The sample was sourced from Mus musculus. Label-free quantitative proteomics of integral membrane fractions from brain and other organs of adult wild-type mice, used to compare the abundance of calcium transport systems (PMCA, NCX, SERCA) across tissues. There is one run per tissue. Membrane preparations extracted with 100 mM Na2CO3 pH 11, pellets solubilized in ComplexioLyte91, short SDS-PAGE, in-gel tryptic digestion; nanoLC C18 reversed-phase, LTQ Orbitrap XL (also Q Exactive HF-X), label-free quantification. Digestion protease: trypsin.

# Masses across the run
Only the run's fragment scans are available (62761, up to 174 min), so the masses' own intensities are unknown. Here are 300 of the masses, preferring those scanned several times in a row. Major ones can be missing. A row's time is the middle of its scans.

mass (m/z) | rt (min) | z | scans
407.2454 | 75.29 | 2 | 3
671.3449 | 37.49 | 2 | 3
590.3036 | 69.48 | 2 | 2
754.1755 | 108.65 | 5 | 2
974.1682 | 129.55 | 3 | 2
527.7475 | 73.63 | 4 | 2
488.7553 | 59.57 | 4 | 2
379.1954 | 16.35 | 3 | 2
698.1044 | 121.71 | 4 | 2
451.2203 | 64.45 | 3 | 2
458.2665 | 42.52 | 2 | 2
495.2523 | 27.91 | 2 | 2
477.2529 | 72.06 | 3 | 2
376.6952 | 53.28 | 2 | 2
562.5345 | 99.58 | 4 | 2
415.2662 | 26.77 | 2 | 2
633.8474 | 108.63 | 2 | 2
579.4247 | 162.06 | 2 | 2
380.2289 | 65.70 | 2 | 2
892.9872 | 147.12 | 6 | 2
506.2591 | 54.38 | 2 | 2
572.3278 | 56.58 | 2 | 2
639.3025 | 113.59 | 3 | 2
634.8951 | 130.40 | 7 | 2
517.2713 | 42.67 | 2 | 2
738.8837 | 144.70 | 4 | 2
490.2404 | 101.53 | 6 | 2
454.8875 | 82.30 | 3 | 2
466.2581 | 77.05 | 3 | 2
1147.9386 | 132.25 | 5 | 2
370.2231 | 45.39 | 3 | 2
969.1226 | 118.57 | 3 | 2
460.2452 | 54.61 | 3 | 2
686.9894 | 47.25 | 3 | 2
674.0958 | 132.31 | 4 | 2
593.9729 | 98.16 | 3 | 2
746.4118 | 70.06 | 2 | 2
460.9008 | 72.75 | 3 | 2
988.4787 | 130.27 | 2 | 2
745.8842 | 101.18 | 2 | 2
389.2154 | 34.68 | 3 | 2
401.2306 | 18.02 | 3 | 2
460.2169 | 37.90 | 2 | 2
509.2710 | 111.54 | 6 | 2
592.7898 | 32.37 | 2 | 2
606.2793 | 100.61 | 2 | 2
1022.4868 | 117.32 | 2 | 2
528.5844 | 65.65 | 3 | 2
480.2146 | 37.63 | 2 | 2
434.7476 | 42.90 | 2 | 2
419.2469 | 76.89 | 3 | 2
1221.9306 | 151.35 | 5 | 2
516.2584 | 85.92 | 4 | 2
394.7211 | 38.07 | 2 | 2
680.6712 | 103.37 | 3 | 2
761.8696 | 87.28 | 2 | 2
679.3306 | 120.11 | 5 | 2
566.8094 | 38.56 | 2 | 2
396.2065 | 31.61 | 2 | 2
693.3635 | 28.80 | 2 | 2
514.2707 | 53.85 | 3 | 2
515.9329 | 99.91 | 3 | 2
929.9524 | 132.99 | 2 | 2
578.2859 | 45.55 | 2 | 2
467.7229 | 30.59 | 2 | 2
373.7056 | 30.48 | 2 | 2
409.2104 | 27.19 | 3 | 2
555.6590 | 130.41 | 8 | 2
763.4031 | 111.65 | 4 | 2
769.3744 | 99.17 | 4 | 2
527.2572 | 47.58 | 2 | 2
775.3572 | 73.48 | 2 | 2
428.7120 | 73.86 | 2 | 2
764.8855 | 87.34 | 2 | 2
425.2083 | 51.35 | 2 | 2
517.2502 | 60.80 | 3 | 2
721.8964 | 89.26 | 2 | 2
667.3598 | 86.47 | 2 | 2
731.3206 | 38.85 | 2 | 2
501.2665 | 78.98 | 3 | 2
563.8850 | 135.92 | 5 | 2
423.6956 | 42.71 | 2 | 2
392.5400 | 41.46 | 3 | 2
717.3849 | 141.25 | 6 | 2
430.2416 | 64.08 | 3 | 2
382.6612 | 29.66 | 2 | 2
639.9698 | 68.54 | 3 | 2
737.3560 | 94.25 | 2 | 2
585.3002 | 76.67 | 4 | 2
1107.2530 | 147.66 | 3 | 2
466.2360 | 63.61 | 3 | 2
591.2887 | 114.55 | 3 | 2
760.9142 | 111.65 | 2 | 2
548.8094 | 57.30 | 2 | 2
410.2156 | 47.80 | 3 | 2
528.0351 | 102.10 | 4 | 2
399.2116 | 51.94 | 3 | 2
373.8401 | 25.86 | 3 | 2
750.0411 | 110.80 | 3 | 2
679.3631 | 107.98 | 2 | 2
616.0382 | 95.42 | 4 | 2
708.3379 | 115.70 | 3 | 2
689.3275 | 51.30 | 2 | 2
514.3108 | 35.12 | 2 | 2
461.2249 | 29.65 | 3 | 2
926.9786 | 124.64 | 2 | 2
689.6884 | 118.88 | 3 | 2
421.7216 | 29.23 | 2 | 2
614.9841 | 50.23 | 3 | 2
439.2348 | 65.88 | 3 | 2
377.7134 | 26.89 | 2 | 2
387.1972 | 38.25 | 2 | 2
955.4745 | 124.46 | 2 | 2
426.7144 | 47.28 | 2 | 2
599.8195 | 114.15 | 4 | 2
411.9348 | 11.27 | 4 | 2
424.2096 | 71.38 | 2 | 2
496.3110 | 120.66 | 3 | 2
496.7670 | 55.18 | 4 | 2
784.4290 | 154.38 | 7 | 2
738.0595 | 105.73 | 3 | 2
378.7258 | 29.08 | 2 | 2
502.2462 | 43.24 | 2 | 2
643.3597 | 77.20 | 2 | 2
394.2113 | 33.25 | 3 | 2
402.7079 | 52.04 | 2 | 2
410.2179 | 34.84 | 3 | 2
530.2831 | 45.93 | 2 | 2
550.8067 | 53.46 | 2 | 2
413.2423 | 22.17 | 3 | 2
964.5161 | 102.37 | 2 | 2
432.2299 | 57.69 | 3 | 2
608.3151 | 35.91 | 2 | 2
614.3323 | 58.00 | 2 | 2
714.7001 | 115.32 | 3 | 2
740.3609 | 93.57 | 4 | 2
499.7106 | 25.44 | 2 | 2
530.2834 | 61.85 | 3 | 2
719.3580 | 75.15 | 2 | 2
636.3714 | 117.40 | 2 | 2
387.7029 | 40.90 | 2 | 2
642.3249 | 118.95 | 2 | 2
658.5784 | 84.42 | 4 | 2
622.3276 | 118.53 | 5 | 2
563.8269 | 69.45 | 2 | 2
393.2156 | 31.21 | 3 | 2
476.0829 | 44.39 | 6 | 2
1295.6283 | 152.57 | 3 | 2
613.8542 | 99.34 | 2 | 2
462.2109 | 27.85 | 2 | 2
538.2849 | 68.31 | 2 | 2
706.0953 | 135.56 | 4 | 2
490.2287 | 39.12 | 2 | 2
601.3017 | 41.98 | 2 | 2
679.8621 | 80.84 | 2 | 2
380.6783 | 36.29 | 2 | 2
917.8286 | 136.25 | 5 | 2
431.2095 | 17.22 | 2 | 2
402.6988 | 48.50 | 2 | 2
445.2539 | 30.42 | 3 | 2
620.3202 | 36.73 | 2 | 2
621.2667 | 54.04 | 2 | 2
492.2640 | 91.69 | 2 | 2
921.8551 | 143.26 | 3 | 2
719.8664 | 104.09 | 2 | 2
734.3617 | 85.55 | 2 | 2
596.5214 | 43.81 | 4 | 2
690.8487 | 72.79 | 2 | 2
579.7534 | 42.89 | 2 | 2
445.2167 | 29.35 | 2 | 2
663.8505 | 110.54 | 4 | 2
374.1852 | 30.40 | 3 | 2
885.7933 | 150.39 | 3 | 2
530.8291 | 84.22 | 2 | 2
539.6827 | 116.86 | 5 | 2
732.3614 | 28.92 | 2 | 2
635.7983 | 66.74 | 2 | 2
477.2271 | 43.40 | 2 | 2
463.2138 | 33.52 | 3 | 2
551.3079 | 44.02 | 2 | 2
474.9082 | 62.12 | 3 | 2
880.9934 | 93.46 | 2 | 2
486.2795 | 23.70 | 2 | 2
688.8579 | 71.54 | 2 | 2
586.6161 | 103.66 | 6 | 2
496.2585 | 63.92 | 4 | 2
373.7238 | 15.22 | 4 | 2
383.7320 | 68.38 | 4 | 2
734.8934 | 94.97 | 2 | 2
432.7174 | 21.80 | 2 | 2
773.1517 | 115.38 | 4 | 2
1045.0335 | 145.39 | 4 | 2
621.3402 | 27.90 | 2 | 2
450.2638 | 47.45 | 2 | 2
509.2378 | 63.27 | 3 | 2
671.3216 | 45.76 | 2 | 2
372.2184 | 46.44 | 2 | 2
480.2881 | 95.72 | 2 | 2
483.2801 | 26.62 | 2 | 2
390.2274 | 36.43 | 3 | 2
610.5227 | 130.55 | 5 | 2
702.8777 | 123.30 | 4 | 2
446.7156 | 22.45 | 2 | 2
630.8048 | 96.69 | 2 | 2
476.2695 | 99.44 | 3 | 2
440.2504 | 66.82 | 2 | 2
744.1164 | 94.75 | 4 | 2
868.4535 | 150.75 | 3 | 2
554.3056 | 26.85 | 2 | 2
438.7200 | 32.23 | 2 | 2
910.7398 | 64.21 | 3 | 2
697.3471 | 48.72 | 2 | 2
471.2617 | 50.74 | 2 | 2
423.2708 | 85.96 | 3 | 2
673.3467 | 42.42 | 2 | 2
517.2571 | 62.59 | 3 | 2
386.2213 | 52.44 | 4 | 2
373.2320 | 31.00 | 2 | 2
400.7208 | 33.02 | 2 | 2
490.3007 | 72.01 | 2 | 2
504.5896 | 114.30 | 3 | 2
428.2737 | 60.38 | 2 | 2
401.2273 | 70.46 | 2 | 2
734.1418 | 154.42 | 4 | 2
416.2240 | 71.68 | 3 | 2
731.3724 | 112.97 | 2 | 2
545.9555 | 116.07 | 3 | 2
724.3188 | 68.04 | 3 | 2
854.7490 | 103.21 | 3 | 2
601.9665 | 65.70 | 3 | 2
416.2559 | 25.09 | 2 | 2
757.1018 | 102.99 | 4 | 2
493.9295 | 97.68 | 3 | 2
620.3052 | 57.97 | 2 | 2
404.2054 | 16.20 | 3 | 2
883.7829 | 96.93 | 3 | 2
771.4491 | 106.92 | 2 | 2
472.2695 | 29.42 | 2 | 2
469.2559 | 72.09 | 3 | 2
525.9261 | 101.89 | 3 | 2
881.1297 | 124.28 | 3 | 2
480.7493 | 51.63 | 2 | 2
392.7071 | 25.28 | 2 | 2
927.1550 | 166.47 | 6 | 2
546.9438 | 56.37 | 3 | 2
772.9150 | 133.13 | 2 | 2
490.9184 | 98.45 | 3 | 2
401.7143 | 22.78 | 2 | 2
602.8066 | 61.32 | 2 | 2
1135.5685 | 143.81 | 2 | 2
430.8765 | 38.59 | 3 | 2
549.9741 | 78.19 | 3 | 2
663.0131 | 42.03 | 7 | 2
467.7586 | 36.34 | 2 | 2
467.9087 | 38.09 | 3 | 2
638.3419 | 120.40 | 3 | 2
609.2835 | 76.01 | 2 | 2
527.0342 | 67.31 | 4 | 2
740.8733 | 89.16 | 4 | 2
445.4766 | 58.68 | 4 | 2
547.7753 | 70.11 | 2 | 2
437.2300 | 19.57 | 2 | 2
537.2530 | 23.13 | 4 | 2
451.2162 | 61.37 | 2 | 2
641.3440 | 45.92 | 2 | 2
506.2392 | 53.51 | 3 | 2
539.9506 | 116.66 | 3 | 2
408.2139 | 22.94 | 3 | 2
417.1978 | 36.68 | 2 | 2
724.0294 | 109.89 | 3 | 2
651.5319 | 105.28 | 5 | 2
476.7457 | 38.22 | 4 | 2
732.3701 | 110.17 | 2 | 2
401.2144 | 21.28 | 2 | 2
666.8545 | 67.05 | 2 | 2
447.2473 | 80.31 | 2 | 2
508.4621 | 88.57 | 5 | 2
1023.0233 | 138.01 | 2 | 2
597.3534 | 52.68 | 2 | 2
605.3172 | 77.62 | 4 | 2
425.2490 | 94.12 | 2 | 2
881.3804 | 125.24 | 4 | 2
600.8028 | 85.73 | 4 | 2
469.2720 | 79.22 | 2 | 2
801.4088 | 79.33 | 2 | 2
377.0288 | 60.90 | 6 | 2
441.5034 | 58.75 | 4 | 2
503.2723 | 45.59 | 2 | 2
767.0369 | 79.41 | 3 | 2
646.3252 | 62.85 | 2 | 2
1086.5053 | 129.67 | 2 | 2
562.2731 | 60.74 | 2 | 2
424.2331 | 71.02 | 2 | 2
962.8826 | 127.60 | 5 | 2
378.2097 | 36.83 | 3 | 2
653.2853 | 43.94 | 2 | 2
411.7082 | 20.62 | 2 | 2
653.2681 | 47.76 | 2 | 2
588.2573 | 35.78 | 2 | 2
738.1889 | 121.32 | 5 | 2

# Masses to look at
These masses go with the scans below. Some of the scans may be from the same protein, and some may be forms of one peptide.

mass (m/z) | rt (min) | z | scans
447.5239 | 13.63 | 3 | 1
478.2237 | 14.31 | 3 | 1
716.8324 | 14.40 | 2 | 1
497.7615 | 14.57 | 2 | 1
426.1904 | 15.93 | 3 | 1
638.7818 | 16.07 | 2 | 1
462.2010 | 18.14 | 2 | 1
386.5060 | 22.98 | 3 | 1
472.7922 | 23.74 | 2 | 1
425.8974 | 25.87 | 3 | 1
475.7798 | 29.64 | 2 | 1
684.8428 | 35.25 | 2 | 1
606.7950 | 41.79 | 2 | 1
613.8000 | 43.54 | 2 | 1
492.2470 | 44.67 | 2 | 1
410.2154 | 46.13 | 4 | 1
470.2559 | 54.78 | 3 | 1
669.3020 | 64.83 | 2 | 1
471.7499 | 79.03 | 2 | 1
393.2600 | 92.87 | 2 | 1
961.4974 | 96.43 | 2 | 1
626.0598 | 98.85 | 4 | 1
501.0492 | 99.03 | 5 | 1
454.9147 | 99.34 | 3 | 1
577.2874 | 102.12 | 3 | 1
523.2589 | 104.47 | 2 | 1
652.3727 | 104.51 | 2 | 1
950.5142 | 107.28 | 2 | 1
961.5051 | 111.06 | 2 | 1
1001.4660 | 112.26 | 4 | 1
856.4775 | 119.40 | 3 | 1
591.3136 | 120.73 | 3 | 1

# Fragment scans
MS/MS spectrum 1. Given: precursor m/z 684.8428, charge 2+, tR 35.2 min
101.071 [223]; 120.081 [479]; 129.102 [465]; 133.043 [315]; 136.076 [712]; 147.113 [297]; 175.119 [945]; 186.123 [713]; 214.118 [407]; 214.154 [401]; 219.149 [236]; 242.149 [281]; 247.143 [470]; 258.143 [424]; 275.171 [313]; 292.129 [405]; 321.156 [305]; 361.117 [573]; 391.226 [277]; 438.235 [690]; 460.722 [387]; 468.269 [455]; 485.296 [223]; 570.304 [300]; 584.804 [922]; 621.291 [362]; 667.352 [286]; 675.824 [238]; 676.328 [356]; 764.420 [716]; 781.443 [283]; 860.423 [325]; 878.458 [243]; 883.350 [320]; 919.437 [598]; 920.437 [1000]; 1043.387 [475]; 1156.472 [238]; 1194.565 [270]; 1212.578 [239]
Ranked matches:
  AEC[Carbamidomethyl]LNPAQPGRR (0.90)
Protein: Nidogen-1 (Nid1, P10493)
Identified fragments: 175.119 [y1]; 485.296 [y4]; 781.443 [y7]; 391.226 [y7²⁺]; 584.804 [y10²⁺]; 361.117 [b3]; 1194.565 [b11]; 468.269 [y4-NH3]; 764.420 [y7-NH3]; 878.458 [y8-NH3]; 676.328 [precursor-NH3²⁺]; 101.071 [imm Q]; 133.043 [imm C(cam)]

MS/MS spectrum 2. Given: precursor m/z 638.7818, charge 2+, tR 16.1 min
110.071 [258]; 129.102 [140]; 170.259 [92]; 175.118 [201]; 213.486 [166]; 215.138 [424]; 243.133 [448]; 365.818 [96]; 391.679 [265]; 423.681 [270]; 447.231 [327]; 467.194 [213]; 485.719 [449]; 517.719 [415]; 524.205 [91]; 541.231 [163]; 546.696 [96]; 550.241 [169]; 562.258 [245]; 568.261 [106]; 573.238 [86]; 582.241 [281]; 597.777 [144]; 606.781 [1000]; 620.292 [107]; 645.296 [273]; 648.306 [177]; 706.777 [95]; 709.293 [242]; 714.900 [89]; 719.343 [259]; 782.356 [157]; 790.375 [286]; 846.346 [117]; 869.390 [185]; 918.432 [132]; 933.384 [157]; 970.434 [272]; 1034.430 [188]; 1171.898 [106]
Ranked matches:
  IETSHM[Oxidation]DGTNR (0.99)
Protein: Nidogen-1 (Nid1, P10493)
Identified fragments: 175.118 [y1]; 447.231 [y4]; 562.258 [y5]; 709.293 [y6]; 846.346 [y7]; 423.681 [y7²⁺]; 933.384 [y8]; 467.194 [y8²⁺]; 1034.430 [y9]; 517.719 [y9²⁺]; 582.241 [y10²⁺]; 243.133 [b2]; 645.296 [y6-CH4SO]; 782.356 [y7-CH4SO]; 391.679 [y7-CH4SO²⁺]; 869.390 [y8-CH4SO]; 970.434 [y9-CH4SO]; 485.719 [y9-CH4SO²⁺]; 550.241 [y10-CH4SO²⁺]; 573.238 [y10-H2O²⁺]; 215.138 [a2]; 606.781 [precursor-CH4SO²⁺]; 110.071 [imm H]

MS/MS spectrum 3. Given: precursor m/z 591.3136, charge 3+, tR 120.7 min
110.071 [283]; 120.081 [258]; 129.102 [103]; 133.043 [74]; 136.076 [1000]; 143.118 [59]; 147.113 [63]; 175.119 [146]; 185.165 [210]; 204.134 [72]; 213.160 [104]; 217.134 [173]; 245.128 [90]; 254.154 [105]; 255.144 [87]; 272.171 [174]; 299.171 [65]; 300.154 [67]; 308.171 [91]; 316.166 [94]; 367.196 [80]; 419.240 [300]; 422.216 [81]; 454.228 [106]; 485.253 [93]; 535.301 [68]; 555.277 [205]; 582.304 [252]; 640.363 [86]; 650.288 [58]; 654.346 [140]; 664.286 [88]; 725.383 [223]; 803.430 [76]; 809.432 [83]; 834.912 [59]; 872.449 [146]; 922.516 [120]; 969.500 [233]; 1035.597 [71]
Ranked matches:
  VLEGLQYPFAVTSYGK (0.99)
Protein: Nidogen-1 (Nid1, P10493)
Identified fragments: 147.113 [y1]; 204.134 [y2]; 367.196 [y3]; 454.228 [y4]; 555.277 [y5]; 654.346 [y6]; 725.383 [y7]; 872.449 [y8]; 969.500 [y9]; 485.253 [y9²⁺]; 213.160 [b2]; 640.363 [b6]; 803.430 [b7]; 129.102 [y1-H2O]; 185.165 [a2]; 217.134 [int PF-CO]; 245.128 [int PF]; 299.171 [int GLQ]; 300.154 [int LEG]; 316.166 [int PFA]; 120.081 [imm F]; 136.076 [imm Y]

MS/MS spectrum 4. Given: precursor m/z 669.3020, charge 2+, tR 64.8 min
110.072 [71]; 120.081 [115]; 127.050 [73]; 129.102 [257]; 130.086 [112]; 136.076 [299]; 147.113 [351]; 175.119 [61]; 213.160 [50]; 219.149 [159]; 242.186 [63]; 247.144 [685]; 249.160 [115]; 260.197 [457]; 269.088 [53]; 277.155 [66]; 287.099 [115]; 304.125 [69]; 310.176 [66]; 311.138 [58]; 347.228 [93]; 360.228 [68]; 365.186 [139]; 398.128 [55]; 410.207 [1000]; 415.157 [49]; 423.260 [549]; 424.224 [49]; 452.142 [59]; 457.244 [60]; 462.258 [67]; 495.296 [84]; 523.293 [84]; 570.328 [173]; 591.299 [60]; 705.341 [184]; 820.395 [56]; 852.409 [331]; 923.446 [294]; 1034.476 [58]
Ranked matches:
  N[Deamidated]GNQAFNEDSLK (0.90)
  NGN[Deamidated]QAFNEDSLK (0.10)
Same sequence; the site is what is uncertain.
Protein: Ragulator complex protein LAMTOR2 (Lamtor2, Q9JHS3)
Identified fragments, taking the likeliest candidate: 147.113 [y1]; 260.197 [y2]; 347.228 [y3]; 462.258 [y4]; 591.299 [y5]; 705.341 [y6]; 852.409 [y7]; 923.446 [y8]; 287.099 [b3]; 415.157 [b4]; 129.102 [y1-H2O]; 130.086 [y1-NH3]; 242.186 [y2-H2O]; 1034.476 [y9-NH3]; 269.088 [b3-H2O]; 398.128 [b4-NH3]; 120.081 [imm F]

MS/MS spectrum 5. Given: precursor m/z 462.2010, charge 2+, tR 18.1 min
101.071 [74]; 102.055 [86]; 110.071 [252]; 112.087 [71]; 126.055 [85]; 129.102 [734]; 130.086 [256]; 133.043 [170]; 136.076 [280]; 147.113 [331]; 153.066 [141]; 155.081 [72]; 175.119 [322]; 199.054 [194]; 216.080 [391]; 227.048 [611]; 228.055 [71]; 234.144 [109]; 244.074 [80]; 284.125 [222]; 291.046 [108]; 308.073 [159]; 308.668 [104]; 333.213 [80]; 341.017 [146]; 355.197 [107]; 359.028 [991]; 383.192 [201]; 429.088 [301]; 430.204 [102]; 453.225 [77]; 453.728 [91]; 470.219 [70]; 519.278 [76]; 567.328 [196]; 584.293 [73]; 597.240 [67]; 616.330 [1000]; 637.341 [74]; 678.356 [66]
Ranked matches:
  C[Carbamidomethyl]M[Oxidation]PGEVSK (0.99)
Protein: Nidogen-1 (Nid1, P10493)
Identified fragments: 147.113 [y1]; 234.144 [y2]; 333.213 [y3]; 519.278 [y5]; 616.330 [y6]; 308.668 [y6²⁺]; 308.073 [b2]; 129.102 [y1-H2O]; 130.086 [y1-NH3]; 244.074 [b2-CH4SO]; 133.043 [a1]; 430.204 [precursor-CH4SO²⁺]; 284.125 [int PGE]; 383.192 [int PGEV]; 102.055 [imm E]

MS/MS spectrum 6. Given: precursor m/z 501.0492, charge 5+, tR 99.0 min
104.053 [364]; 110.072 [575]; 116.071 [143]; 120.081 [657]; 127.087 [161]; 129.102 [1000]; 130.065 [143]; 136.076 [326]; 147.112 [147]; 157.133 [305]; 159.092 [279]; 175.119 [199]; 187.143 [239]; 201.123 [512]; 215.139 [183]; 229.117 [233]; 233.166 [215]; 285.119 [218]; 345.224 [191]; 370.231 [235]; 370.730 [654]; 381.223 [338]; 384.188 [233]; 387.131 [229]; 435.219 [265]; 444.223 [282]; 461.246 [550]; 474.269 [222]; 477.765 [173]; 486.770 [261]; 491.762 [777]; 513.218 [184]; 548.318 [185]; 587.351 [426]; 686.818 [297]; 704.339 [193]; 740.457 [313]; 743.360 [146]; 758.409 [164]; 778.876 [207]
Ranked matches:
  TNSVIAMDLAISKEM[Oxidation]DTFHPHK (0.60)
Protein: Nidogen-1 (Nid1, P10493), if the peptide is right
Identified fragments: 147.112 [y1]; 381.223 [y3]; 686.818 [y11²⁺]; 743.360 [y12²⁺]; 778.876 [y13²⁺]; 129.102 [y1-H2O]; 285.119 [b3-H2O]; 384.188 [b4-H2O]; 104.053 [imm M]; 110.072 [imm H]; 120.081 [imm F]

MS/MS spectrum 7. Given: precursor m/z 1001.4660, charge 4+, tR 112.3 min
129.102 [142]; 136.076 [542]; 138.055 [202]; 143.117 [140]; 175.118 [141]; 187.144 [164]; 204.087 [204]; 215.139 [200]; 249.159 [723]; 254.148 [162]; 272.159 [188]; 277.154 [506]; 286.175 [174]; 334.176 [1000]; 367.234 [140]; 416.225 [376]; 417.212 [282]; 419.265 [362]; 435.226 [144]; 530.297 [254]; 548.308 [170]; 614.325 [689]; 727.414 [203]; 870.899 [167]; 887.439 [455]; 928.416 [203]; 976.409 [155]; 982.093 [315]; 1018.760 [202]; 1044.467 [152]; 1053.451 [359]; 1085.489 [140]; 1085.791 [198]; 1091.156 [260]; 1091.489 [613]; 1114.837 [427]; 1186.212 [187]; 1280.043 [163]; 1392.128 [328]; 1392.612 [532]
Ranked matches:
  LYGITIALSQC[Carbamidomethyl]PQGHNYC[Carbamidomethyl]SVNNGGC[Carbamidomethyl]THLC[Carbamidomethyl]LPTPGSR (0.90)
Protein: Nidogen-1 (Nid1, P10493)
Identified fragments: 175.118 [y1]; 416.225 [y4]; 614.325 [y6]; 727.414 [y7]; 887.439 [y8]; 870.899 [y16²⁺]; 1392.128 [y25²⁺]; 928.416 [y25³⁺]; 1053.451 [y28³⁺]; 1091.156 [y29³⁺]; 1114.837 [y30³⁺]; 1186.212 [y32³⁺]; 277.154 [b2]; 334.176 [b3]; 548.308 [b5]; 435.226 [y8-H2O²⁺]; 530.297 [b5-H2O]; 249.159 [a2]; 187.144 [int IT-CO]; 215.139 [int IT]; 254.148 [int GIT-H2O]; 272.159 [int GIT]; 286.175 [int TIA]; 136.076 [imm Y]; 1091.489 [y29³⁺ isotope]

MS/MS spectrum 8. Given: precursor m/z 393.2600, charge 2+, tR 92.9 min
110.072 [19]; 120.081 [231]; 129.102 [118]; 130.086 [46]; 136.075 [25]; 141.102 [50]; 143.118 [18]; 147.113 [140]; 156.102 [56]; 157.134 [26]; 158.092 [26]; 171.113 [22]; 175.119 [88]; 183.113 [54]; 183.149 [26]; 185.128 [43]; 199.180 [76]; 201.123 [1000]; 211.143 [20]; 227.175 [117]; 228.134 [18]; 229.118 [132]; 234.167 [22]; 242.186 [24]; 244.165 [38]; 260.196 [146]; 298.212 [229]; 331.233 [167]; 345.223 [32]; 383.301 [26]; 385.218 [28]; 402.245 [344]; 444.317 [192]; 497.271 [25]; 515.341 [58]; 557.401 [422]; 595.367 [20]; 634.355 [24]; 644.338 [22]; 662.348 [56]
Ranked matches:
  DIILALK (0.99)
Protein: Enoyl-CoA delta isomerase 2 (Eci2, Q9WUR2)
Identified fragments: 147.113 [y1]; 260.196 [y2]; 331.233 [y3]; 444.317 [y4]; 557.401 [y5]; 229.118 [b2]; 129.102 [y1-H2O]; 130.086 [y1-NH3]; 242.186 [y2-H2O]; 201.123 [a2]; 157.134 [int LA-CO]; 185.128 [int LA]; 199.180 [int II-CO]; 227.175 [int II]; 298.212 [int ILA]

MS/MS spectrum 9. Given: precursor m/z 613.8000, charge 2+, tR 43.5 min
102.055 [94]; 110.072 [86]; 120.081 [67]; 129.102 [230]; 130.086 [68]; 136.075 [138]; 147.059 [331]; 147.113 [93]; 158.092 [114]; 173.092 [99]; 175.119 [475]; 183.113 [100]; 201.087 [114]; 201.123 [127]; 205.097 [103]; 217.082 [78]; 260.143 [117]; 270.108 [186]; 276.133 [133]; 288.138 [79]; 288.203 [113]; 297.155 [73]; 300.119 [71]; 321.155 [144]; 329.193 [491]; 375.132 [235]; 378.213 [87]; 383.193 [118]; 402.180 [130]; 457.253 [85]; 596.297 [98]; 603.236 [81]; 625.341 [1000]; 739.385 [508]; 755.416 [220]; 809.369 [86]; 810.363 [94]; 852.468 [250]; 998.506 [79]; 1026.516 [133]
Ranked matches:
  AEC[Propionamide]LNPAQPGR (0.90)
Protein: Nidogen-1 (Nid1, P10493)
Identified fragments: 175.119 [y1]; 329.193 [y3]; 457.253 [y4]; 625.341 [y6]; 739.385 [y7]; 852.468 [y8]; 1026.516 [y9]; 201.087 [b2]; 375.132 [b3]; 158.092 [y1-NH3]; 173.092 [a2]; 260.143 [int C[Propionamide]L-CO]; 288.138 [int C[Propionamide]L]; 297.155 [int PAQ]; 402.180 [int C[Propionamide]LN]; 102.055 [imm E]

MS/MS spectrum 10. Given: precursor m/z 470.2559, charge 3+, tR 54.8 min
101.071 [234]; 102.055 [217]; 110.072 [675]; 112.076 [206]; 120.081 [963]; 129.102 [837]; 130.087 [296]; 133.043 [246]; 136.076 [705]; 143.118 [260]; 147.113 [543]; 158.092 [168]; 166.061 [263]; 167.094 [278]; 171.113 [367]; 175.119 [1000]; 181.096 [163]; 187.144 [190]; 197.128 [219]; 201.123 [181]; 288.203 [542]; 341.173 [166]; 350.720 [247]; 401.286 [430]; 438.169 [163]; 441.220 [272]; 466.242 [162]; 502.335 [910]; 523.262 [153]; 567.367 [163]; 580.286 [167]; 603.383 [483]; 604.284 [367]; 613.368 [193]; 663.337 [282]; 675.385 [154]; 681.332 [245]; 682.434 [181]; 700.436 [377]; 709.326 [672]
Ranked matches:
  [Carbamidomethyl]-ASLHGGEPTTIIR (0.45)
  ASLH[Carbamidomethyl]GGEPTTIIR (0.25)
Same sequence; the site is what is uncertain.
Protein: Nidogen-1 (Nid1, P10493), if the peptide is right
Identified fragments, taking the likeliest candidate: 175.119 [y1]; 288.203 [y2]; 401.286 [y3]; 502.335 [y4]; 603.383 [y5]; 700.436 [y6]; 350.720 [y6²⁺]; 466.242 [b4]; 523.262 [b5]; 580.286 [b6]; 709.326 [b7]; 158.092 [y1-NH3]; 101.071 [a1]; 681.332 [a7]; 201.123 [int SL]; 102.055 [imm E]; 110.072 [imm H]

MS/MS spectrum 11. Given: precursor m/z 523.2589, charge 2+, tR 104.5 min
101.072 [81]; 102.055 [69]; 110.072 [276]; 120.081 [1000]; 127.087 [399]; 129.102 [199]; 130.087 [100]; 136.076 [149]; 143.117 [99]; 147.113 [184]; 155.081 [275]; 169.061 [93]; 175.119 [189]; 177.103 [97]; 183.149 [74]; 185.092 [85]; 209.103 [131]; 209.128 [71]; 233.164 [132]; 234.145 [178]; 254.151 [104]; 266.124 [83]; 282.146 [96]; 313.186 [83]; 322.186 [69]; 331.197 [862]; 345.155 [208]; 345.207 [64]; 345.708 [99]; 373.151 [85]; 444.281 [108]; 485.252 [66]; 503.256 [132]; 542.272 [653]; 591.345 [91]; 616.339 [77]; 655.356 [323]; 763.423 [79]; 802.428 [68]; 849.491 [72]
Ranked matches:
  EGGFLGFYR (0.99)
Protein: Solute carrier family 25 member 16 (Slc25a16, Q8C0K5)
Identified fragments: 175.119 [y1]; 485.252 [y3]; 542.272 [y4]; 655.356 [y5]; 802.428 [y6]; 169.061 [b2-H2O]; 373.151 [b4-H2O]; 102.055 [a1]; 120.081 [imm F]; 136.076 [imm Y]

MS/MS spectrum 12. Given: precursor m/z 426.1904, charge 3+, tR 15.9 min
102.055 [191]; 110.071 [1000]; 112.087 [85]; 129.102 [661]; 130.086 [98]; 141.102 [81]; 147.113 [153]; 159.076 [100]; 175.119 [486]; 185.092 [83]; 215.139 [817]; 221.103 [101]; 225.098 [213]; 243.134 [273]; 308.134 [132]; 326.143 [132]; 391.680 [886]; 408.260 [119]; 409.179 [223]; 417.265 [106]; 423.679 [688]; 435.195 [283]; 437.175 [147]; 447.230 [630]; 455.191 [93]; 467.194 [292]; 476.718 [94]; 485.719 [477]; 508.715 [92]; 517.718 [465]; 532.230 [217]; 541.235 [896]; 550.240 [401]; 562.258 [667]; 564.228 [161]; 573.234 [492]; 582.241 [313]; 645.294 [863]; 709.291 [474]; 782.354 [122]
The same neutral mass as scan 2, at another charge and at about the same time. Recurring here: that scan's y1, y4, y5, y6, y7²⁺, y8²⁺, y9²⁺ and y10²⁺.
Ranked matches:
  IETSHM[Oxidation]DGTNR (0.99)
Protein: Nidogen-1 (Nid1, P10493)
Identified fragments: 175.119 [y1]; 447.230 [y4]; 562.258 [y5]; 709.291 [y6]; 423.679 [y7²⁺]; 467.194 [y8²⁺]; 517.718 [y9²⁺]; 582.241 [y10²⁺]; 243.134 [b2]; 645.294 [y6-CH4SO]; 782.354 [y7-CH4SO]; 391.680 [y7-CH4SO²⁺]; 435.195 [y8-CH4SO²⁺]; 485.719 [y9-CH4SO²⁺]; 508.715 [y9-H2O²⁺]; 550.240 [y10-CH4SO²⁺]; 573.234 [y10-H2O²⁺]; 215.139 [a2]; 159.076 [int GT]; 225.098 [int SH]; 308.134 [int TSH-H2O]; 326.143 [int TSH]; 455.191 [int ETSH]; 102.055 [imm E]; 110.071 [imm H]; 112.087 [imm R-NH3]

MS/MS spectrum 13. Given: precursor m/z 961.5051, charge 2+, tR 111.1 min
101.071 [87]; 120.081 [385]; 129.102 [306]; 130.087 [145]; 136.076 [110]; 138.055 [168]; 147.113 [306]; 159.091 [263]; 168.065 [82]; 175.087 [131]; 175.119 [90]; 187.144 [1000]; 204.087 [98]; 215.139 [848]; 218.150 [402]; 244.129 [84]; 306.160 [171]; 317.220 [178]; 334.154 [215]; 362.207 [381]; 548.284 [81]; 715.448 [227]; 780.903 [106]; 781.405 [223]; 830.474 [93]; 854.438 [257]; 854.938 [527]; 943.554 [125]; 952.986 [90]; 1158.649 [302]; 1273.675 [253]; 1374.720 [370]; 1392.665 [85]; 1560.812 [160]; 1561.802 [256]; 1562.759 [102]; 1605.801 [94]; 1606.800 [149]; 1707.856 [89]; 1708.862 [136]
Ranked matches:
  TIFWTDSQLDRIEVAK (0.99)
Protein: Nidogen-1 (Nid1, P10493)
Identified fragments: 147.113 [y1]; 218.150 [y2]; 317.220 [y3]; 715.448 [y6]; 830.474 [y7]; 943.554 [y8]; 1158.649 [y10]; 1273.675 [y11]; 1374.720 [y12]; 1560.812 [y13]; 780.903 [y13²⁺]; 1707.856 [y14]; 854.438 [y14²⁺]; 215.139 [b2]; 362.207 [b3]; 548.284 [b4]; 1605.801 [b13]; 129.102 [y1-H2O]; 130.087 [y1-NH3]; 187.144 [a2]; 952.986 [precursor-NH3²⁺]; 306.160 [int FW-CO]; 334.154 [int FW]; 101.071 [imm Q]; 120.081 [imm F]; 159.091 [imm W]; 1561.802 [y13 isotope]; 1606.800 [b13 isotope]; 1708.862 [y14 isotope]

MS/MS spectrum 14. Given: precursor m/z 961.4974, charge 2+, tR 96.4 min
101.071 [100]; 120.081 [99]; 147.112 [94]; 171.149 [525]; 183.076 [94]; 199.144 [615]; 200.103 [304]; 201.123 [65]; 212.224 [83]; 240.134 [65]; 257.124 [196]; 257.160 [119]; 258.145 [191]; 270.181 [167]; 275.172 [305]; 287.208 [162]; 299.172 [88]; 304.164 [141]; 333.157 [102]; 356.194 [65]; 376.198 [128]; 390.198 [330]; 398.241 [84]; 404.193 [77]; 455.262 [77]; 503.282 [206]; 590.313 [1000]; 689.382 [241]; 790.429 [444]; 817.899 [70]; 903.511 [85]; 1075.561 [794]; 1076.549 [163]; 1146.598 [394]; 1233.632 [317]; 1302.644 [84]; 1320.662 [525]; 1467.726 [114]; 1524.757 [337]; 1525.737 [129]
Ranked matches: unknown

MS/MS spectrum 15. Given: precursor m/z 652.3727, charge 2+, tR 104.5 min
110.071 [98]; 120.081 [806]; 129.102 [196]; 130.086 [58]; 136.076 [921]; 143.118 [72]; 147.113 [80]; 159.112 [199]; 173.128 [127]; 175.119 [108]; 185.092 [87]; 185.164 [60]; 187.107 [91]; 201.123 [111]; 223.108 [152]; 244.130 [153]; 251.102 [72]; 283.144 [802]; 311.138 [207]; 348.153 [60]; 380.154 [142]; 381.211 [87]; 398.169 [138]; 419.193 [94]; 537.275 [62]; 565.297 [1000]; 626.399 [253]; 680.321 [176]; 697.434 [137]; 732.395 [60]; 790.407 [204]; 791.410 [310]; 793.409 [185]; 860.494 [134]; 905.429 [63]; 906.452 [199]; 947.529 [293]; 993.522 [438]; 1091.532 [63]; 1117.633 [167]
Ranked matches:
  SVGLSYAPALLGR (0.99)
Protein: Solute carrier family 25 member 16 (Slc25a16, Q8C0K5)
Identified fragments: 175.119 [y1]; 626.399 [y6]; 697.434 [y7]; 860.494 [y8]; 947.529 [y9]; 1117.633 [y11]; 187.107 [b2]; 244.130 [b3]; 159.112 [a2]; 419.193 [int SYAP]; 136.076 [imm Y]

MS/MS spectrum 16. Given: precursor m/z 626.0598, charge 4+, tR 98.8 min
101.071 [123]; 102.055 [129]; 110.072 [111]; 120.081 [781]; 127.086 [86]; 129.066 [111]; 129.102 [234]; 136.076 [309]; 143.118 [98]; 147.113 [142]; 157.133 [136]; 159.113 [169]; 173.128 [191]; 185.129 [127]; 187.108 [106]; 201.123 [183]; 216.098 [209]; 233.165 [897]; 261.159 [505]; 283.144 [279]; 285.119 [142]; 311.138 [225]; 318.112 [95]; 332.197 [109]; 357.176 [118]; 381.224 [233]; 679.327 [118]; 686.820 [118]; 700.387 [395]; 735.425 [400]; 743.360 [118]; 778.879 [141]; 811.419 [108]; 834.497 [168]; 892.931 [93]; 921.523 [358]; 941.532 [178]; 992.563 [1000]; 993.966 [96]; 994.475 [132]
Ranked matches:
  TNSVIAMDLAISKEM[Oxidation]DTFHPHK (0.90)
Protein: Nidogen-1 (Nid1, P10493)
Identified fragments: 147.113 [y1]; 381.224 [y3]; 686.820 [y11²⁺]; 743.360 [y12²⁺]; 778.879 [y13²⁺]; 892.931 [y15²⁺]; 993.966 [y17²⁺]; 216.098 [b2]; 129.102 [y1-H2O]; 285.119 [b3-H2O]; 318.112 [int AMD]; 102.055 [imm E]; 110.072 [imm H]; 120.081 [imm F]; 994.475 [y17²⁺ isotope]
Apparently also in the isolation window: FLASVSTVLTSK, charge 2, m/z 626.86; its peaks: 261.159 [b2]; 332.197 [b3]; 735.425 [y7]; 834.497 [y8]; 921.523 [y9]; 992.563 [y10]

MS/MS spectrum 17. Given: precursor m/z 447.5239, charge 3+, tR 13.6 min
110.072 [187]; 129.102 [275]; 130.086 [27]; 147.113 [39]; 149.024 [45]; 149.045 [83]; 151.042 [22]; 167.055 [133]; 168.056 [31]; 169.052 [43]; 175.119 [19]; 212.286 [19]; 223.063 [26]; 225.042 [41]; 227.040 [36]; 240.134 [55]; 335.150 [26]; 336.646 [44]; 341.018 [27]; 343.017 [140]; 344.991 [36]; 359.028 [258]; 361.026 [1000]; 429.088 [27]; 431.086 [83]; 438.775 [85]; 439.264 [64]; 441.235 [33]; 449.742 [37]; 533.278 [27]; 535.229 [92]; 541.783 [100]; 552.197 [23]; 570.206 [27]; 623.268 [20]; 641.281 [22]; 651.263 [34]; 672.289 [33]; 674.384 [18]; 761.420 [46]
Ranked matches:
  EEWDFVAEC[Carbamidomethyl]R (0.45)
Protein: Leucine-rich repeat-containing protein 2 (Lrrc2, A0A0R4J0F2), if the peptide is right
Identified fragments: 175.119 [y1]; 335.150 [y2]; 535.229 [y4]

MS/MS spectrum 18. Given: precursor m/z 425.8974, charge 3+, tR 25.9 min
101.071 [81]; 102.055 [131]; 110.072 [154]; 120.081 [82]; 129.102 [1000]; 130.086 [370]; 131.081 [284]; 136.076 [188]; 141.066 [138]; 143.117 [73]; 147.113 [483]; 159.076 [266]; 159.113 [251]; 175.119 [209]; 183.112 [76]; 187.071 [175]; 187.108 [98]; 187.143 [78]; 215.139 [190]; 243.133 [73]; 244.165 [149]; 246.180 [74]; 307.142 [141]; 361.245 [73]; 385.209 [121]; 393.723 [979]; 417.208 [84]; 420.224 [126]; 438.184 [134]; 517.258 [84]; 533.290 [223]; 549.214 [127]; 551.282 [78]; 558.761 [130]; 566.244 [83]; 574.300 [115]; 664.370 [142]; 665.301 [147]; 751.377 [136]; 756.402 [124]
Ranked matches:
  KLEEDKGDTLK (0.90)
Protein: Polypeptide N-acetylgalactosaminyltransferase 18 (Galnt18, Q8K1B9)
Identified fragments: 147.113 [y1]; 361.245 [y3]; 533.290 [y5]; 574.300 [y10²⁺]; 129.102 [y1-H2O]; 130.086 [y1-NH3]; 420.224 [precursor-NH3³⁺]; 102.055 [imm E]

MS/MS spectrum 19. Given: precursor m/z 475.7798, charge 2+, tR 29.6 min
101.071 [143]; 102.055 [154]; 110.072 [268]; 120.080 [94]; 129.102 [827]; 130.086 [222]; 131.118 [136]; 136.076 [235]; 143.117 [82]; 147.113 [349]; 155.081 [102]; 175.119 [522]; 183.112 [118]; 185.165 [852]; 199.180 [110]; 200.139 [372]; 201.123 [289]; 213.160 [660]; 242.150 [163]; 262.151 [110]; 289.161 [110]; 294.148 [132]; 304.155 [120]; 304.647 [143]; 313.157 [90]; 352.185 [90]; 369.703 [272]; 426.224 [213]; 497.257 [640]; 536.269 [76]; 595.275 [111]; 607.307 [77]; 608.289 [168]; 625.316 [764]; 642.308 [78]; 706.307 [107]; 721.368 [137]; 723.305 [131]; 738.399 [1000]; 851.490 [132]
Ranked matches:
  VLLQAHNR (0.99)
Protein: Solute carrier family 25 member 16 (Slc25a16, Q8C0K5)
Identified fragments: 175.119 [y1]; 289.161 [y2]; 426.224 [y3]; 497.257 [y4]; 625.316 [y5]; 738.399 [y6]; 369.703 [y6²⁺]; 851.490 [y7]; 213.160 [b2]; 608.289 [y5-NH3]; 304.647 [y5-NH3²⁺]; 721.368 [y6-NH3]; 185.165 [a2]; 242.150 [int LQ]; 101.071 [imm Q]; 110.072 [imm H]

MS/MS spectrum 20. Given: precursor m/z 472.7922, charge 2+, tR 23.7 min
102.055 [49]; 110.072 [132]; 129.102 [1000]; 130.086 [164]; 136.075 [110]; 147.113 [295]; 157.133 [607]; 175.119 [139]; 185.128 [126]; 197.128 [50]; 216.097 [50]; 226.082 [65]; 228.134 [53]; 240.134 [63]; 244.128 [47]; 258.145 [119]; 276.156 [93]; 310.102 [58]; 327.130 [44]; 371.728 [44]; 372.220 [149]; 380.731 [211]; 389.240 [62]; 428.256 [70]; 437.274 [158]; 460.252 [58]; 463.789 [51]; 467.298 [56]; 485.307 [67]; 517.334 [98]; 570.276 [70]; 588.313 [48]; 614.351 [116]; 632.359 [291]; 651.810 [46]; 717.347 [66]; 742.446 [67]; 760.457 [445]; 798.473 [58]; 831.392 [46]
Ranked matches:
  ALKDKIEK (0.99)
Protein: Endoplasmin (Hsp90b1, P08113)
Identified fragments: 147.113 [y1]; 276.156 [y2]; 389.240 [y3]; 517.334 [y4]; 632.359 [y5]; 760.457 [y6]; 380.731 [y6²⁺]; 437.274 [y7²⁺]; 185.128 [b2]; 428.256 [b4]; 798.473 [b7]; 129.102 [y1-H2O]; 130.086 [y1-NH3]; 258.145 [y2-H2O]; 614.351 [y5-H2O]; 742.446 [y6-H2O]; 371.728 [y6-H2O²⁺]; 157.133 [a2]; 463.789 [precursor-H2O²⁺]; 244.128 [int KD]; 485.307 [int LKDK]; 102.055 [imm E]

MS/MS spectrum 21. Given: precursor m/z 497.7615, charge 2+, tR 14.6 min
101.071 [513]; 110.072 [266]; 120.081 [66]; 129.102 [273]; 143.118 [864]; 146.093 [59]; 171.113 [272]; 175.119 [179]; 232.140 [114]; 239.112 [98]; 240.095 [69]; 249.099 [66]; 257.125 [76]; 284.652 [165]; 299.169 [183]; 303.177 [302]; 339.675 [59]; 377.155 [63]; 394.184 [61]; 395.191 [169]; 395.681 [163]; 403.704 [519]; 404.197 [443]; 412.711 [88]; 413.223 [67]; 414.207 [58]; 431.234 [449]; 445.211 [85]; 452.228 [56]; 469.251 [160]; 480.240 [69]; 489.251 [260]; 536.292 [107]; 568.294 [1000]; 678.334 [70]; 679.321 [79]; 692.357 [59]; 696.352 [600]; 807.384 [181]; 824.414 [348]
Ranked matches:
  GLQQHQAGR (0.99)
Protein: Mitochondrial inner membrane protein Mpv17 (Mpv17, P19258)
Identified fragments: 175.119 [y1]; 232.140 [y2]; 303.177 [y3]; 431.234 [y4]; 568.294 [y5]; 284.652 [y5²⁺]; 696.352 [y6]; 824.414 [y7]; 412.711 [y7²⁺]; 469.251 [y8²⁺]; 171.113 [b2]; 299.169 [b3]; 413.223 [y4-H2O]; 414.207 [y4-NH3]; 679.321 [y6-NH3]; 807.384 [y7-NH3]; 404.197 [y7-NH3²⁺]; 143.118 [a2]; 489.251 [precursor-NH3²⁺]; 257.125 [int QQ]; 394.184 [int QQH]; 101.071 [imm Q]; 110.072 [imm H]

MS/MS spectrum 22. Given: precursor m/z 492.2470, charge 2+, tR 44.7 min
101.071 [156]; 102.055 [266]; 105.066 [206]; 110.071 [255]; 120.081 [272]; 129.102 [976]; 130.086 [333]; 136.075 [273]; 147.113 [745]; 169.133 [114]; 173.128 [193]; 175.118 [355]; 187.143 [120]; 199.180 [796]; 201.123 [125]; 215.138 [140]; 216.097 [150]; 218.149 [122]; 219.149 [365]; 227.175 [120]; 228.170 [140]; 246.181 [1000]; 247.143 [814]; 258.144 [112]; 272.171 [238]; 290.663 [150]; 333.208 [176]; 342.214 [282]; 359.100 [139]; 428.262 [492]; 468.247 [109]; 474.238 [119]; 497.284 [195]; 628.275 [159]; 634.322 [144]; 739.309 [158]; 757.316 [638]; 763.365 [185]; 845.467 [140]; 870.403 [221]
Ranked matches:
  LIEC[Carbamidomethyl]SYAK (0.99)
Protein: Polypeptide N-acetylgalactosaminyltransferase 18 (Galnt18, Q8K1B9)
Identified fragments: 147.113 [y1]; 218.149 [y2]; 468.247 [y4]; 628.275 [y5]; 757.316 [y6]; 870.403 [y7]; 227.175 [b2]; 129.102 [y1-H2O]; 130.086 [y1-NH3]; 201.123 [y2-NH3]; 739.309 [y6-H2O]; 199.180 [a2]; 102.055 [imm E]; 136.075 [imm Y]

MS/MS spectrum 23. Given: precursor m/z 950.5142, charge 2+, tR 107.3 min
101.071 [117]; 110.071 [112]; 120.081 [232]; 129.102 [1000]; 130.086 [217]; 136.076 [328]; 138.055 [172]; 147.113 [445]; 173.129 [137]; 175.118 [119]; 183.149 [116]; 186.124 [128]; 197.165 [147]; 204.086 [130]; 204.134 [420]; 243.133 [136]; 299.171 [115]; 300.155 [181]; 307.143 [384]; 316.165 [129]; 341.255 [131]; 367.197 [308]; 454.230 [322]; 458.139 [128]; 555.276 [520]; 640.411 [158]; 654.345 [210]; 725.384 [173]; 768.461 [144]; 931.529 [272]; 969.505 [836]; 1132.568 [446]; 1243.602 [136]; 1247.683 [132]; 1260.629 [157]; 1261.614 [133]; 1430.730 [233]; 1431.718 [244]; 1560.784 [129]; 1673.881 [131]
Compared with scan 3, the neutral mass is about 128.09 Da heavier. The peaks in common include that scan's y1, y2, y3, y4, y5, y6, y7 and y9. Moved by the same mass: scan 3's b2 to 341.255 (b3 here), b6 to 768.461 (b7 here), b7 to 931.529 (b8 here).
Ranked matches:
  KVLEGLQYPFAVTSYGK (0.99)
Protein: Nidogen-1 (Nid1, P10493)
Identified fragments: 147.113 [y1]; 204.134 [y2]; 367.197 [y3]; 454.230 [y4]; 555.276 [y5]; 654.345 [y6]; 725.384 [y7]; 969.505 [y9]; 1132.568 [y10]; 1260.629 [y11]; 1430.730 [y13]; 341.255 [b3]; 768.461 [b7]; 931.529 [b8]; 129.102 [y1-H2O]; 130.086 [y1-NH3]; 186.124 [y2-H2O]; 1243.602 [y11-NH3]; 243.133 [int LE]; 299.171 [int GLQ]; 300.155 [int LEG]; 316.165 [int PFA]; 101.071 [imm Q]; 120.081 [imm F]; 136.076 [imm Y]

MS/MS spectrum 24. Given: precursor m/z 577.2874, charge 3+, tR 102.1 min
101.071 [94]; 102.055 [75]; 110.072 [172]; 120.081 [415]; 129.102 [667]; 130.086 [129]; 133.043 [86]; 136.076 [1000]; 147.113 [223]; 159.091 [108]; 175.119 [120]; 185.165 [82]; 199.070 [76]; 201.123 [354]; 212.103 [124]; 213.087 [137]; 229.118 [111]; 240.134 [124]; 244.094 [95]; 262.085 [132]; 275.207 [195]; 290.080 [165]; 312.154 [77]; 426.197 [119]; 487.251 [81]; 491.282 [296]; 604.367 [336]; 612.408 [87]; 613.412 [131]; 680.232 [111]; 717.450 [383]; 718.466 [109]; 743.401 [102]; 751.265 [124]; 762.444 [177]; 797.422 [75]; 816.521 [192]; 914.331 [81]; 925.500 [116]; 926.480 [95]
Ranked matches:
  C[Carbamidomethyl]EFQDAYVLLSEKK (0.99)
Protein: 60 kDa heat shock protein, mitochondrial (Hspd1, P63038)
Identified fragments: 147.113 [y1]; 275.207 [y2]; 491.282 [y4]; 604.367 [y5]; 717.450 [y6]; 816.521 [y7]; 290.080 [b2]; 680.232 [b5]; 751.265 [b6]; 914.331 [b7]; 129.102 [y1-H2O]; 130.086 [y1-NH3]; 133.043 [a1]; 262.085 [a2]; 201.123 [int LS]; 244.094 [int QD]; 101.071 [imm Q]; 102.055 [imm E]; 120.081 [imm F]; 136.076 [imm Y]

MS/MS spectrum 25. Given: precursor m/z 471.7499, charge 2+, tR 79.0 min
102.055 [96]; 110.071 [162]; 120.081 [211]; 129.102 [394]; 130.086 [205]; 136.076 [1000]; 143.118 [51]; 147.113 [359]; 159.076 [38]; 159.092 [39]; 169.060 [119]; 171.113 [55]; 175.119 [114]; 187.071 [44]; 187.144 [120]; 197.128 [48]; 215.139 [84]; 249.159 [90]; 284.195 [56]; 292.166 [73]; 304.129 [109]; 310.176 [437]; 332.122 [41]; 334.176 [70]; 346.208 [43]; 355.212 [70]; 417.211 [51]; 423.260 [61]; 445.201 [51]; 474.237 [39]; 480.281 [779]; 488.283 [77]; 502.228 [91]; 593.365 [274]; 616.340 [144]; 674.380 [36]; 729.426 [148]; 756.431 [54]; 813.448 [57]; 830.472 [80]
Ranked matches:
  EGYLGLYK (0.99)
Protein: Solute carrier family 25 member 16 (Slc25a16, Q8C0K5)
Identified fragments: 147.113 [y1]; 310.176 [y2]; 423.260 [y3]; 480.281 [y4]; 593.365 [y5]; 756.431 [y6]; 813.448 [y7]; 187.071 [b2]; 129.102 [y1-H2O]; 130.086 [y1-NH3]; 292.166 [y2-H2O]; 169.060 [b2-H2O]; 332.122 [b3-H2O]; 502.228 [b5-H2O]; 102.055 [a1]; 159.076 [a2]; 143.118 [int LG-CO]; 171.113 [int LG]; 284.195 [int LGL]; 334.176 [int GYL]; 136.076 [imm Y]

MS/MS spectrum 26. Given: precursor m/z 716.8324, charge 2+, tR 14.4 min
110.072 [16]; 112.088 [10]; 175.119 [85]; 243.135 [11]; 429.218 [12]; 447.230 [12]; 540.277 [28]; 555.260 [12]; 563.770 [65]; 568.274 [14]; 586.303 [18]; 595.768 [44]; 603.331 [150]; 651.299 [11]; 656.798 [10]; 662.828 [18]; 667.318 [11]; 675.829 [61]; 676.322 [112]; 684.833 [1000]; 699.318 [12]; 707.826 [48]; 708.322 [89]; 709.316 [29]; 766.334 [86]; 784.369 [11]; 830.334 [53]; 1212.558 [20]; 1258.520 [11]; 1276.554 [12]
Relative to scan 12, the neutral mass is about 156.10 Da heavier. The peaks in common include scan 12's b2 and y1. Shifted by that mass, divided by the ion's charge: that scan's y4 to 603.331 (y5 here), y9²⁺ to 595.768 (y10²⁺ here).
Ranked matches:
  IETSHM[Oxidation]DGTNRR (0.90)
Protein: Nidogen-1 (Nid1, P10493)
Identified fragments: 175.119 [y1]; 603.331 [y5]; 595.768 [y10²⁺]; 243.135 [b2]; 568.274 [b5]; 830.334 [b7]; 586.303 [y5-NH3]; 563.770 [y10-CH4SO²⁺]; 766.334 [b7-CH4SO]; 540.277 [a5]; 684.833 [precursor-CH4SO²⁺]; 707.826 [precursor-H2O²⁺]; 708.322 [precursor-NH3²⁺]; 429.218 [int GTNR]; 110.072 [imm H]; 112.088 [imm R-NH3]

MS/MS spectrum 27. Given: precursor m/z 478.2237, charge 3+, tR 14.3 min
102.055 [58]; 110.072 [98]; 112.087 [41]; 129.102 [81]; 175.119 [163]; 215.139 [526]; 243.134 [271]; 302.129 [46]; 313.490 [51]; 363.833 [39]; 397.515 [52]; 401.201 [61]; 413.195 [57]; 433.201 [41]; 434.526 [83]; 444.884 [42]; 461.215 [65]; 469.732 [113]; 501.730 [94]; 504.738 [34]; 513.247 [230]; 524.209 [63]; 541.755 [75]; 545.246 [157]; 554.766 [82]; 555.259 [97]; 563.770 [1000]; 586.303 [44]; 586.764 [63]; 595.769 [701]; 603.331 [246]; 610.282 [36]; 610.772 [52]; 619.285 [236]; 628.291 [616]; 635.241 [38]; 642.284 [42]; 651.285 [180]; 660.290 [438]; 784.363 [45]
The same neutral mass as scan 26, at another charge and at about the same time. Recurring here: scan 26's b2, y1, y5 and y10²⁺.
Ranked matches:
  IETSHM[Oxidation]DGTNRR (0.99)
Protein: Nidogen-1 (Nid1, P10493)
Identified fragments: 175.119 [y1]; 603.331 [y5]; 433.201 [y7²⁺]; 501.730 [y8²⁺]; 545.246 [y9²⁺]; 363.833 [y9³⁺]; 595.769 [y10²⁺]; 397.515 [y10³⁺]; 660.290 [y11²⁺]; 243.134 [b2]; 586.303 [y5-NH3]; 401.201 [y7-CH4SO²⁺]; 469.732 [y8-CH4SO²⁺]; 513.247 [y9-CH4SO²⁺]; 563.770 [y10-CH4SO²⁺]; 586.764 [y10-H2O²⁺]; 628.291 [y11-CH4SO²⁺]; 651.285 [y11-H2O²⁺]; 215.139 [a2]; 102.055 [imm E]; 110.072 [imm H]; 112.087 [imm R-NH3]

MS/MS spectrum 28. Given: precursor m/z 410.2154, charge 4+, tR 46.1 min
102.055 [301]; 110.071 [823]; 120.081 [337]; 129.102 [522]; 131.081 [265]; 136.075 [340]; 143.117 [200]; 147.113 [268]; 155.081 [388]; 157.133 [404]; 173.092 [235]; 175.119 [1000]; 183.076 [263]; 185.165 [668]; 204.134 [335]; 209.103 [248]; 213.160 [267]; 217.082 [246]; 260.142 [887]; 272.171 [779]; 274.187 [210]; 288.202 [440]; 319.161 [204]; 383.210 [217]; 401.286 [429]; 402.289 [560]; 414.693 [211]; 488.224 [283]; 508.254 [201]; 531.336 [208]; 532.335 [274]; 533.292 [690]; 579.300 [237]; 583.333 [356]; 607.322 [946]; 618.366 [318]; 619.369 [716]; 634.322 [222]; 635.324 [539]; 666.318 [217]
Ranked matches:
  AHKPYTEDLTAHVR (0.90)
Protein: Polypeptide N-acetylgalactosaminyltransferase 18 (Galnt18, Q8K1B9)
Identified fragments: 175.119 [y1]; 274.187 [y2]; 583.333 [y5]; 209.103 [b2]; 579.300 [b5-H2O]; 102.055 [imm E]; 110.071 [imm H]; 136.075 [imm Y]

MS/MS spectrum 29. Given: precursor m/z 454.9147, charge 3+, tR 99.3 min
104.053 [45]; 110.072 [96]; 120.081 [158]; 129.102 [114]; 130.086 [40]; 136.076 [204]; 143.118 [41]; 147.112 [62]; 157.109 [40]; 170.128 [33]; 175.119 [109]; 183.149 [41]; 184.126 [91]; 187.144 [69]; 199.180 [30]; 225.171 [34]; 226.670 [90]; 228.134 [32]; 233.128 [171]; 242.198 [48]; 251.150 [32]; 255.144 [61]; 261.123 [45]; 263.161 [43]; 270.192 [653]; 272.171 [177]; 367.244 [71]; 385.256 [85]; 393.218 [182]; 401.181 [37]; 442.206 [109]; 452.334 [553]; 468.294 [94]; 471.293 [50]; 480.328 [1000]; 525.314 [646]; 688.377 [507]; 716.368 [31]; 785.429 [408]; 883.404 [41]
Ranked matches:
  TNSVIAMDLAISK (0.60)
Protein: Nidogen-1 (Nid1, P10493), if the peptide is right
Identified fragments: 147.112 [y1]; 129.102 [y1-H2O]; 130.086 [y1-NH3]; 104.053 [imm M]

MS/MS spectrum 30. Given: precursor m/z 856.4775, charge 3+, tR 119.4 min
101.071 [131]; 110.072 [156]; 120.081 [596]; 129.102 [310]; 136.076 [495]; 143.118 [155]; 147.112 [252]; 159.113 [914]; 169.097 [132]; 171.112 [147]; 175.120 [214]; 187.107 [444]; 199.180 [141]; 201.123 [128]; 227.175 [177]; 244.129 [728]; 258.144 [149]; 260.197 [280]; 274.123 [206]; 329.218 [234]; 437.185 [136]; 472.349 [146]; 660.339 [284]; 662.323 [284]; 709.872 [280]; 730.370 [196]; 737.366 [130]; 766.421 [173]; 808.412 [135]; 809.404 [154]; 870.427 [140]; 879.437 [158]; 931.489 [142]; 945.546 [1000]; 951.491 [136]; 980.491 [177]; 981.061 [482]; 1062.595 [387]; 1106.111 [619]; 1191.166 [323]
Ranked matches:
  SVGLSYAPALLGRPSSDNPNVLVLK (0.90)
Protein: Solute carrier family 25 member 16 (Slc25a16, Q8C0K5)
Identified fragments: 147.112 [y1]; 260.197 [y2]; 472.349 [y4]; 945.546 [y18²⁺]; 981.061 [y19²⁺]; 1062.595 [y20²⁺]; 1106.111 [y21²⁺]; 1191.166 [y23²⁺]; 187.107 [b2]; 244.129 [b3]; 129.102 [y1-H2O]; 169.097 [b2-H2O]; 660.339 [b7-H2O]; 159.113 [a2]; 143.118 [int GL-CO]; 171.112 [int GL]; 199.180 [int LL-CO]; 201.123 [int LS]; 227.175 [int LL]; 258.144 [int GLS]; 136.076 [imm Y]

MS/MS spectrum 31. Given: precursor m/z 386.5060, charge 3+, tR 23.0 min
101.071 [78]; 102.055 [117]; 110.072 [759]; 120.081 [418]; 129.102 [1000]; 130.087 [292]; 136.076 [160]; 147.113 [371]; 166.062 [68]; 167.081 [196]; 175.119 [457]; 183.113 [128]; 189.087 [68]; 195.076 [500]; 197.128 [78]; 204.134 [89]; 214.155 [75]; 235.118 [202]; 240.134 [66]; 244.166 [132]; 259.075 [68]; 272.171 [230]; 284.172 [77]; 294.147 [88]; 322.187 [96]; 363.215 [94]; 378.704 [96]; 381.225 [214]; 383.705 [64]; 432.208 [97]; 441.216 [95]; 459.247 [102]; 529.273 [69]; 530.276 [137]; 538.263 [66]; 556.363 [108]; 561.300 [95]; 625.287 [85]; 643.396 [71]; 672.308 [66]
Ranked matches:
  EM[Oxidation]DTFHPHK (0.99)
Protein: Nidogen-1 (Nid1, P10493)
Identified fragments: 147.113 [y1]; 284.172 [y2]; 381.225 [y3]; 383.705 [y6²⁺]; 441.216 [y7²⁺]; 129.102 [y1-H2O]; 130.087 [y1-NH3]; 363.215 [y3-H2O]; 259.075 [b2-H2O]; 102.055 [a1]; 110.072 [imm H]; 120.081 [imm F]

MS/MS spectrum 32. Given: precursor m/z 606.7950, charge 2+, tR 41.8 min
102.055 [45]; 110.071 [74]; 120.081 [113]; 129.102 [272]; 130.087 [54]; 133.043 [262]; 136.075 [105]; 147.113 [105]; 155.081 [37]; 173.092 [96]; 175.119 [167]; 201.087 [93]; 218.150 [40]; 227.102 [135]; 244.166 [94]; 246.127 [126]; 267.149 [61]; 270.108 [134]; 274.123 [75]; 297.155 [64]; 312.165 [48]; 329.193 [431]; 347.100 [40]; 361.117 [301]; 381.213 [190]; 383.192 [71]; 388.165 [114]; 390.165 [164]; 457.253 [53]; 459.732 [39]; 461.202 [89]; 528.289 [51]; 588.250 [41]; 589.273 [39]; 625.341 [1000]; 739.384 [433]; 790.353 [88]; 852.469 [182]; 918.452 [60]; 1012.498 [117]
Relative to scan 9, this peptide measures about 14.01 Da lighter. The peaks in common include that scan's b2, y1, y3, y4, y6, y7 and y8. Moved by the same mass: that scan's b3 to 361.117, y9 to 1012.498.
Ranked matches:
  AEC[Carbamidomethyl]LNPAQPGR (0.99)
Protein: Nidogen-1 (Nid1, P10493)
Identified fragments: 175.119 [y1]; 329.193 [y3]; 457.253 [y4]; 528.289 [y5]; 625.341 [y6]; 739.384 [y7]; 852.469 [y8]; 1012.498 [y9]; 201.087 [b2]; 361.117 [b3]; 588.250 [b5]; 312.165 [y3-NH3]; 173.092 [a2]; 155.081 [int PG]; 246.127 [int C[Carbamidomethyl]L-CO]; 274.123 [int C[Carbamidomethyl]L]; 297.155 [int PAQ]; 388.165 [int C[Carbamidomethyl]LN]; 102.055 [imm E]; 133.043 [imm C(cam)]

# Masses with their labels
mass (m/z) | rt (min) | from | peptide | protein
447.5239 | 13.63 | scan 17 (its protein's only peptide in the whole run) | EEWDFVAEC[Carbamidomethyl]R (only a guess) | Lrrc2, if the peptide is right (rests on one peptide)
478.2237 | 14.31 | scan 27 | IETSHM[Oxidation]DGTNRR | Nid1
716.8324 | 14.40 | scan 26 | IETSHM[Oxidation]DGTNRR | Nid1
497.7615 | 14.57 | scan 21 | GLQQHQAGR | Mpv17
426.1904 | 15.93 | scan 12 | IETSHM[Oxidation]DGTNR | Nid1
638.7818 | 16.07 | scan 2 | IETSHM[Oxidation]DGTNR | Nid1
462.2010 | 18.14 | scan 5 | C[Carbamidomethyl]M[Oxidation]PGEVSK | Nid1
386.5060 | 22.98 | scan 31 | EM[Oxidation]DTFHPHK | Nid1
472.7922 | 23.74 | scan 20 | ALKDKIEK | Hsp90b1
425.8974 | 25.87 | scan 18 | KLEEDKGDTLK | Galnt18
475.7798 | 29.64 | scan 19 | VLLQAHNR | Slc25a16
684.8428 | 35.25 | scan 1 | AEC[Carbamidomethyl]LNPAQPGRR | Nid1
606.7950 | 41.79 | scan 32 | AEC[Carbamidomethyl]LNPAQPGR | Nid1
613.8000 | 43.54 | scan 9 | AEC[Propionamide]LNPAQPGR | Nid1
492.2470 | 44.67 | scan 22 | LIEC[Carbamidomethyl]SYAK | Galnt18
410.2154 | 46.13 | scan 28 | AHKPYTEDLTAHVR | Galnt18
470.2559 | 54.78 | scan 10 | [Carbamidomethyl]-ASLHGGEPTTIIR (only a guess) | Nid1, if the peptide is right
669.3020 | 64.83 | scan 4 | N[Deamidated]GNQAFNEDSLK (site uncertain) | Lamtor2
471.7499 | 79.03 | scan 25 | EGYLGLYK | Slc25a16
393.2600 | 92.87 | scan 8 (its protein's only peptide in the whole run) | DIILALK | Eci2 (rests on one peptide)
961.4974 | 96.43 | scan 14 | unknown | -
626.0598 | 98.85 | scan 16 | TNSVIAMDLAISKEM[Oxidation]DTFHPHK | Nid1
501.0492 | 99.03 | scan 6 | TNSVIAMDLAISKEM[Oxidation]DTFHPHK (uncertain) | Nid1, if the peptide is right
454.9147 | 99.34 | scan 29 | TNSVIAMDLAISK (uncertain) | Nid1, if the peptide is right
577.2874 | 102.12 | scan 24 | C[Carbamidomethyl]EFQDAYVLLSEKK | Hspd1
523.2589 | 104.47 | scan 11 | EGGFLGFYR | Slc25a16
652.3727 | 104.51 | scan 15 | SVGLSYAPALLGR | Slc25a16
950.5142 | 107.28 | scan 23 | KVLEGLQYPFAVTSYGK | Nid1
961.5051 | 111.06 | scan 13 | TIFWTDSQLDRIEVAK | Nid1
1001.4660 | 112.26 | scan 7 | LYGITIALSQC[Carbamidomethyl]PQGHNYC[Carbamidomethyl]SVNNGGC[Carbamidomethyl]THLC[Carbamidomethyl]LPTPGSR | Nid1
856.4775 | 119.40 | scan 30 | SVGLSYAPALLGRPSSDNPNVLVLK | Slc25a16
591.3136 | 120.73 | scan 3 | VLEGLQYPFAVTSYGK | Nid1

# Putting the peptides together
- Scans 1, 2, 3, 5, 7, 9, 12, 13, 16, 23, 26, 27, 31 and 32: 11 peptides of Nidogen-1 (Nid1, P10493). These scans cover residues 837-844, 1032-1047, 1088-1099, 1131-1159, 1168-1189 and 1193-1228 of its 1245 residues. Scans 6, 10 and 29 may belong here too.
- Scans 11, 15, 19, 25 and 30: 5 peptides of Solute carrier family 25 member 16 (Slc25a16, Q8C0K5). These scans cover residues 62-69, 87-94, 182-190 and 215-239 of its 332 residues.
- Scans 18, 22 and 28: 3 peptides of Polypeptide N-acetylgalactosaminyltransferase 18 (Galnt18, Q8K1B9). These scans cover residues 51-61, 401-414 and 555-562 of its 622 residues.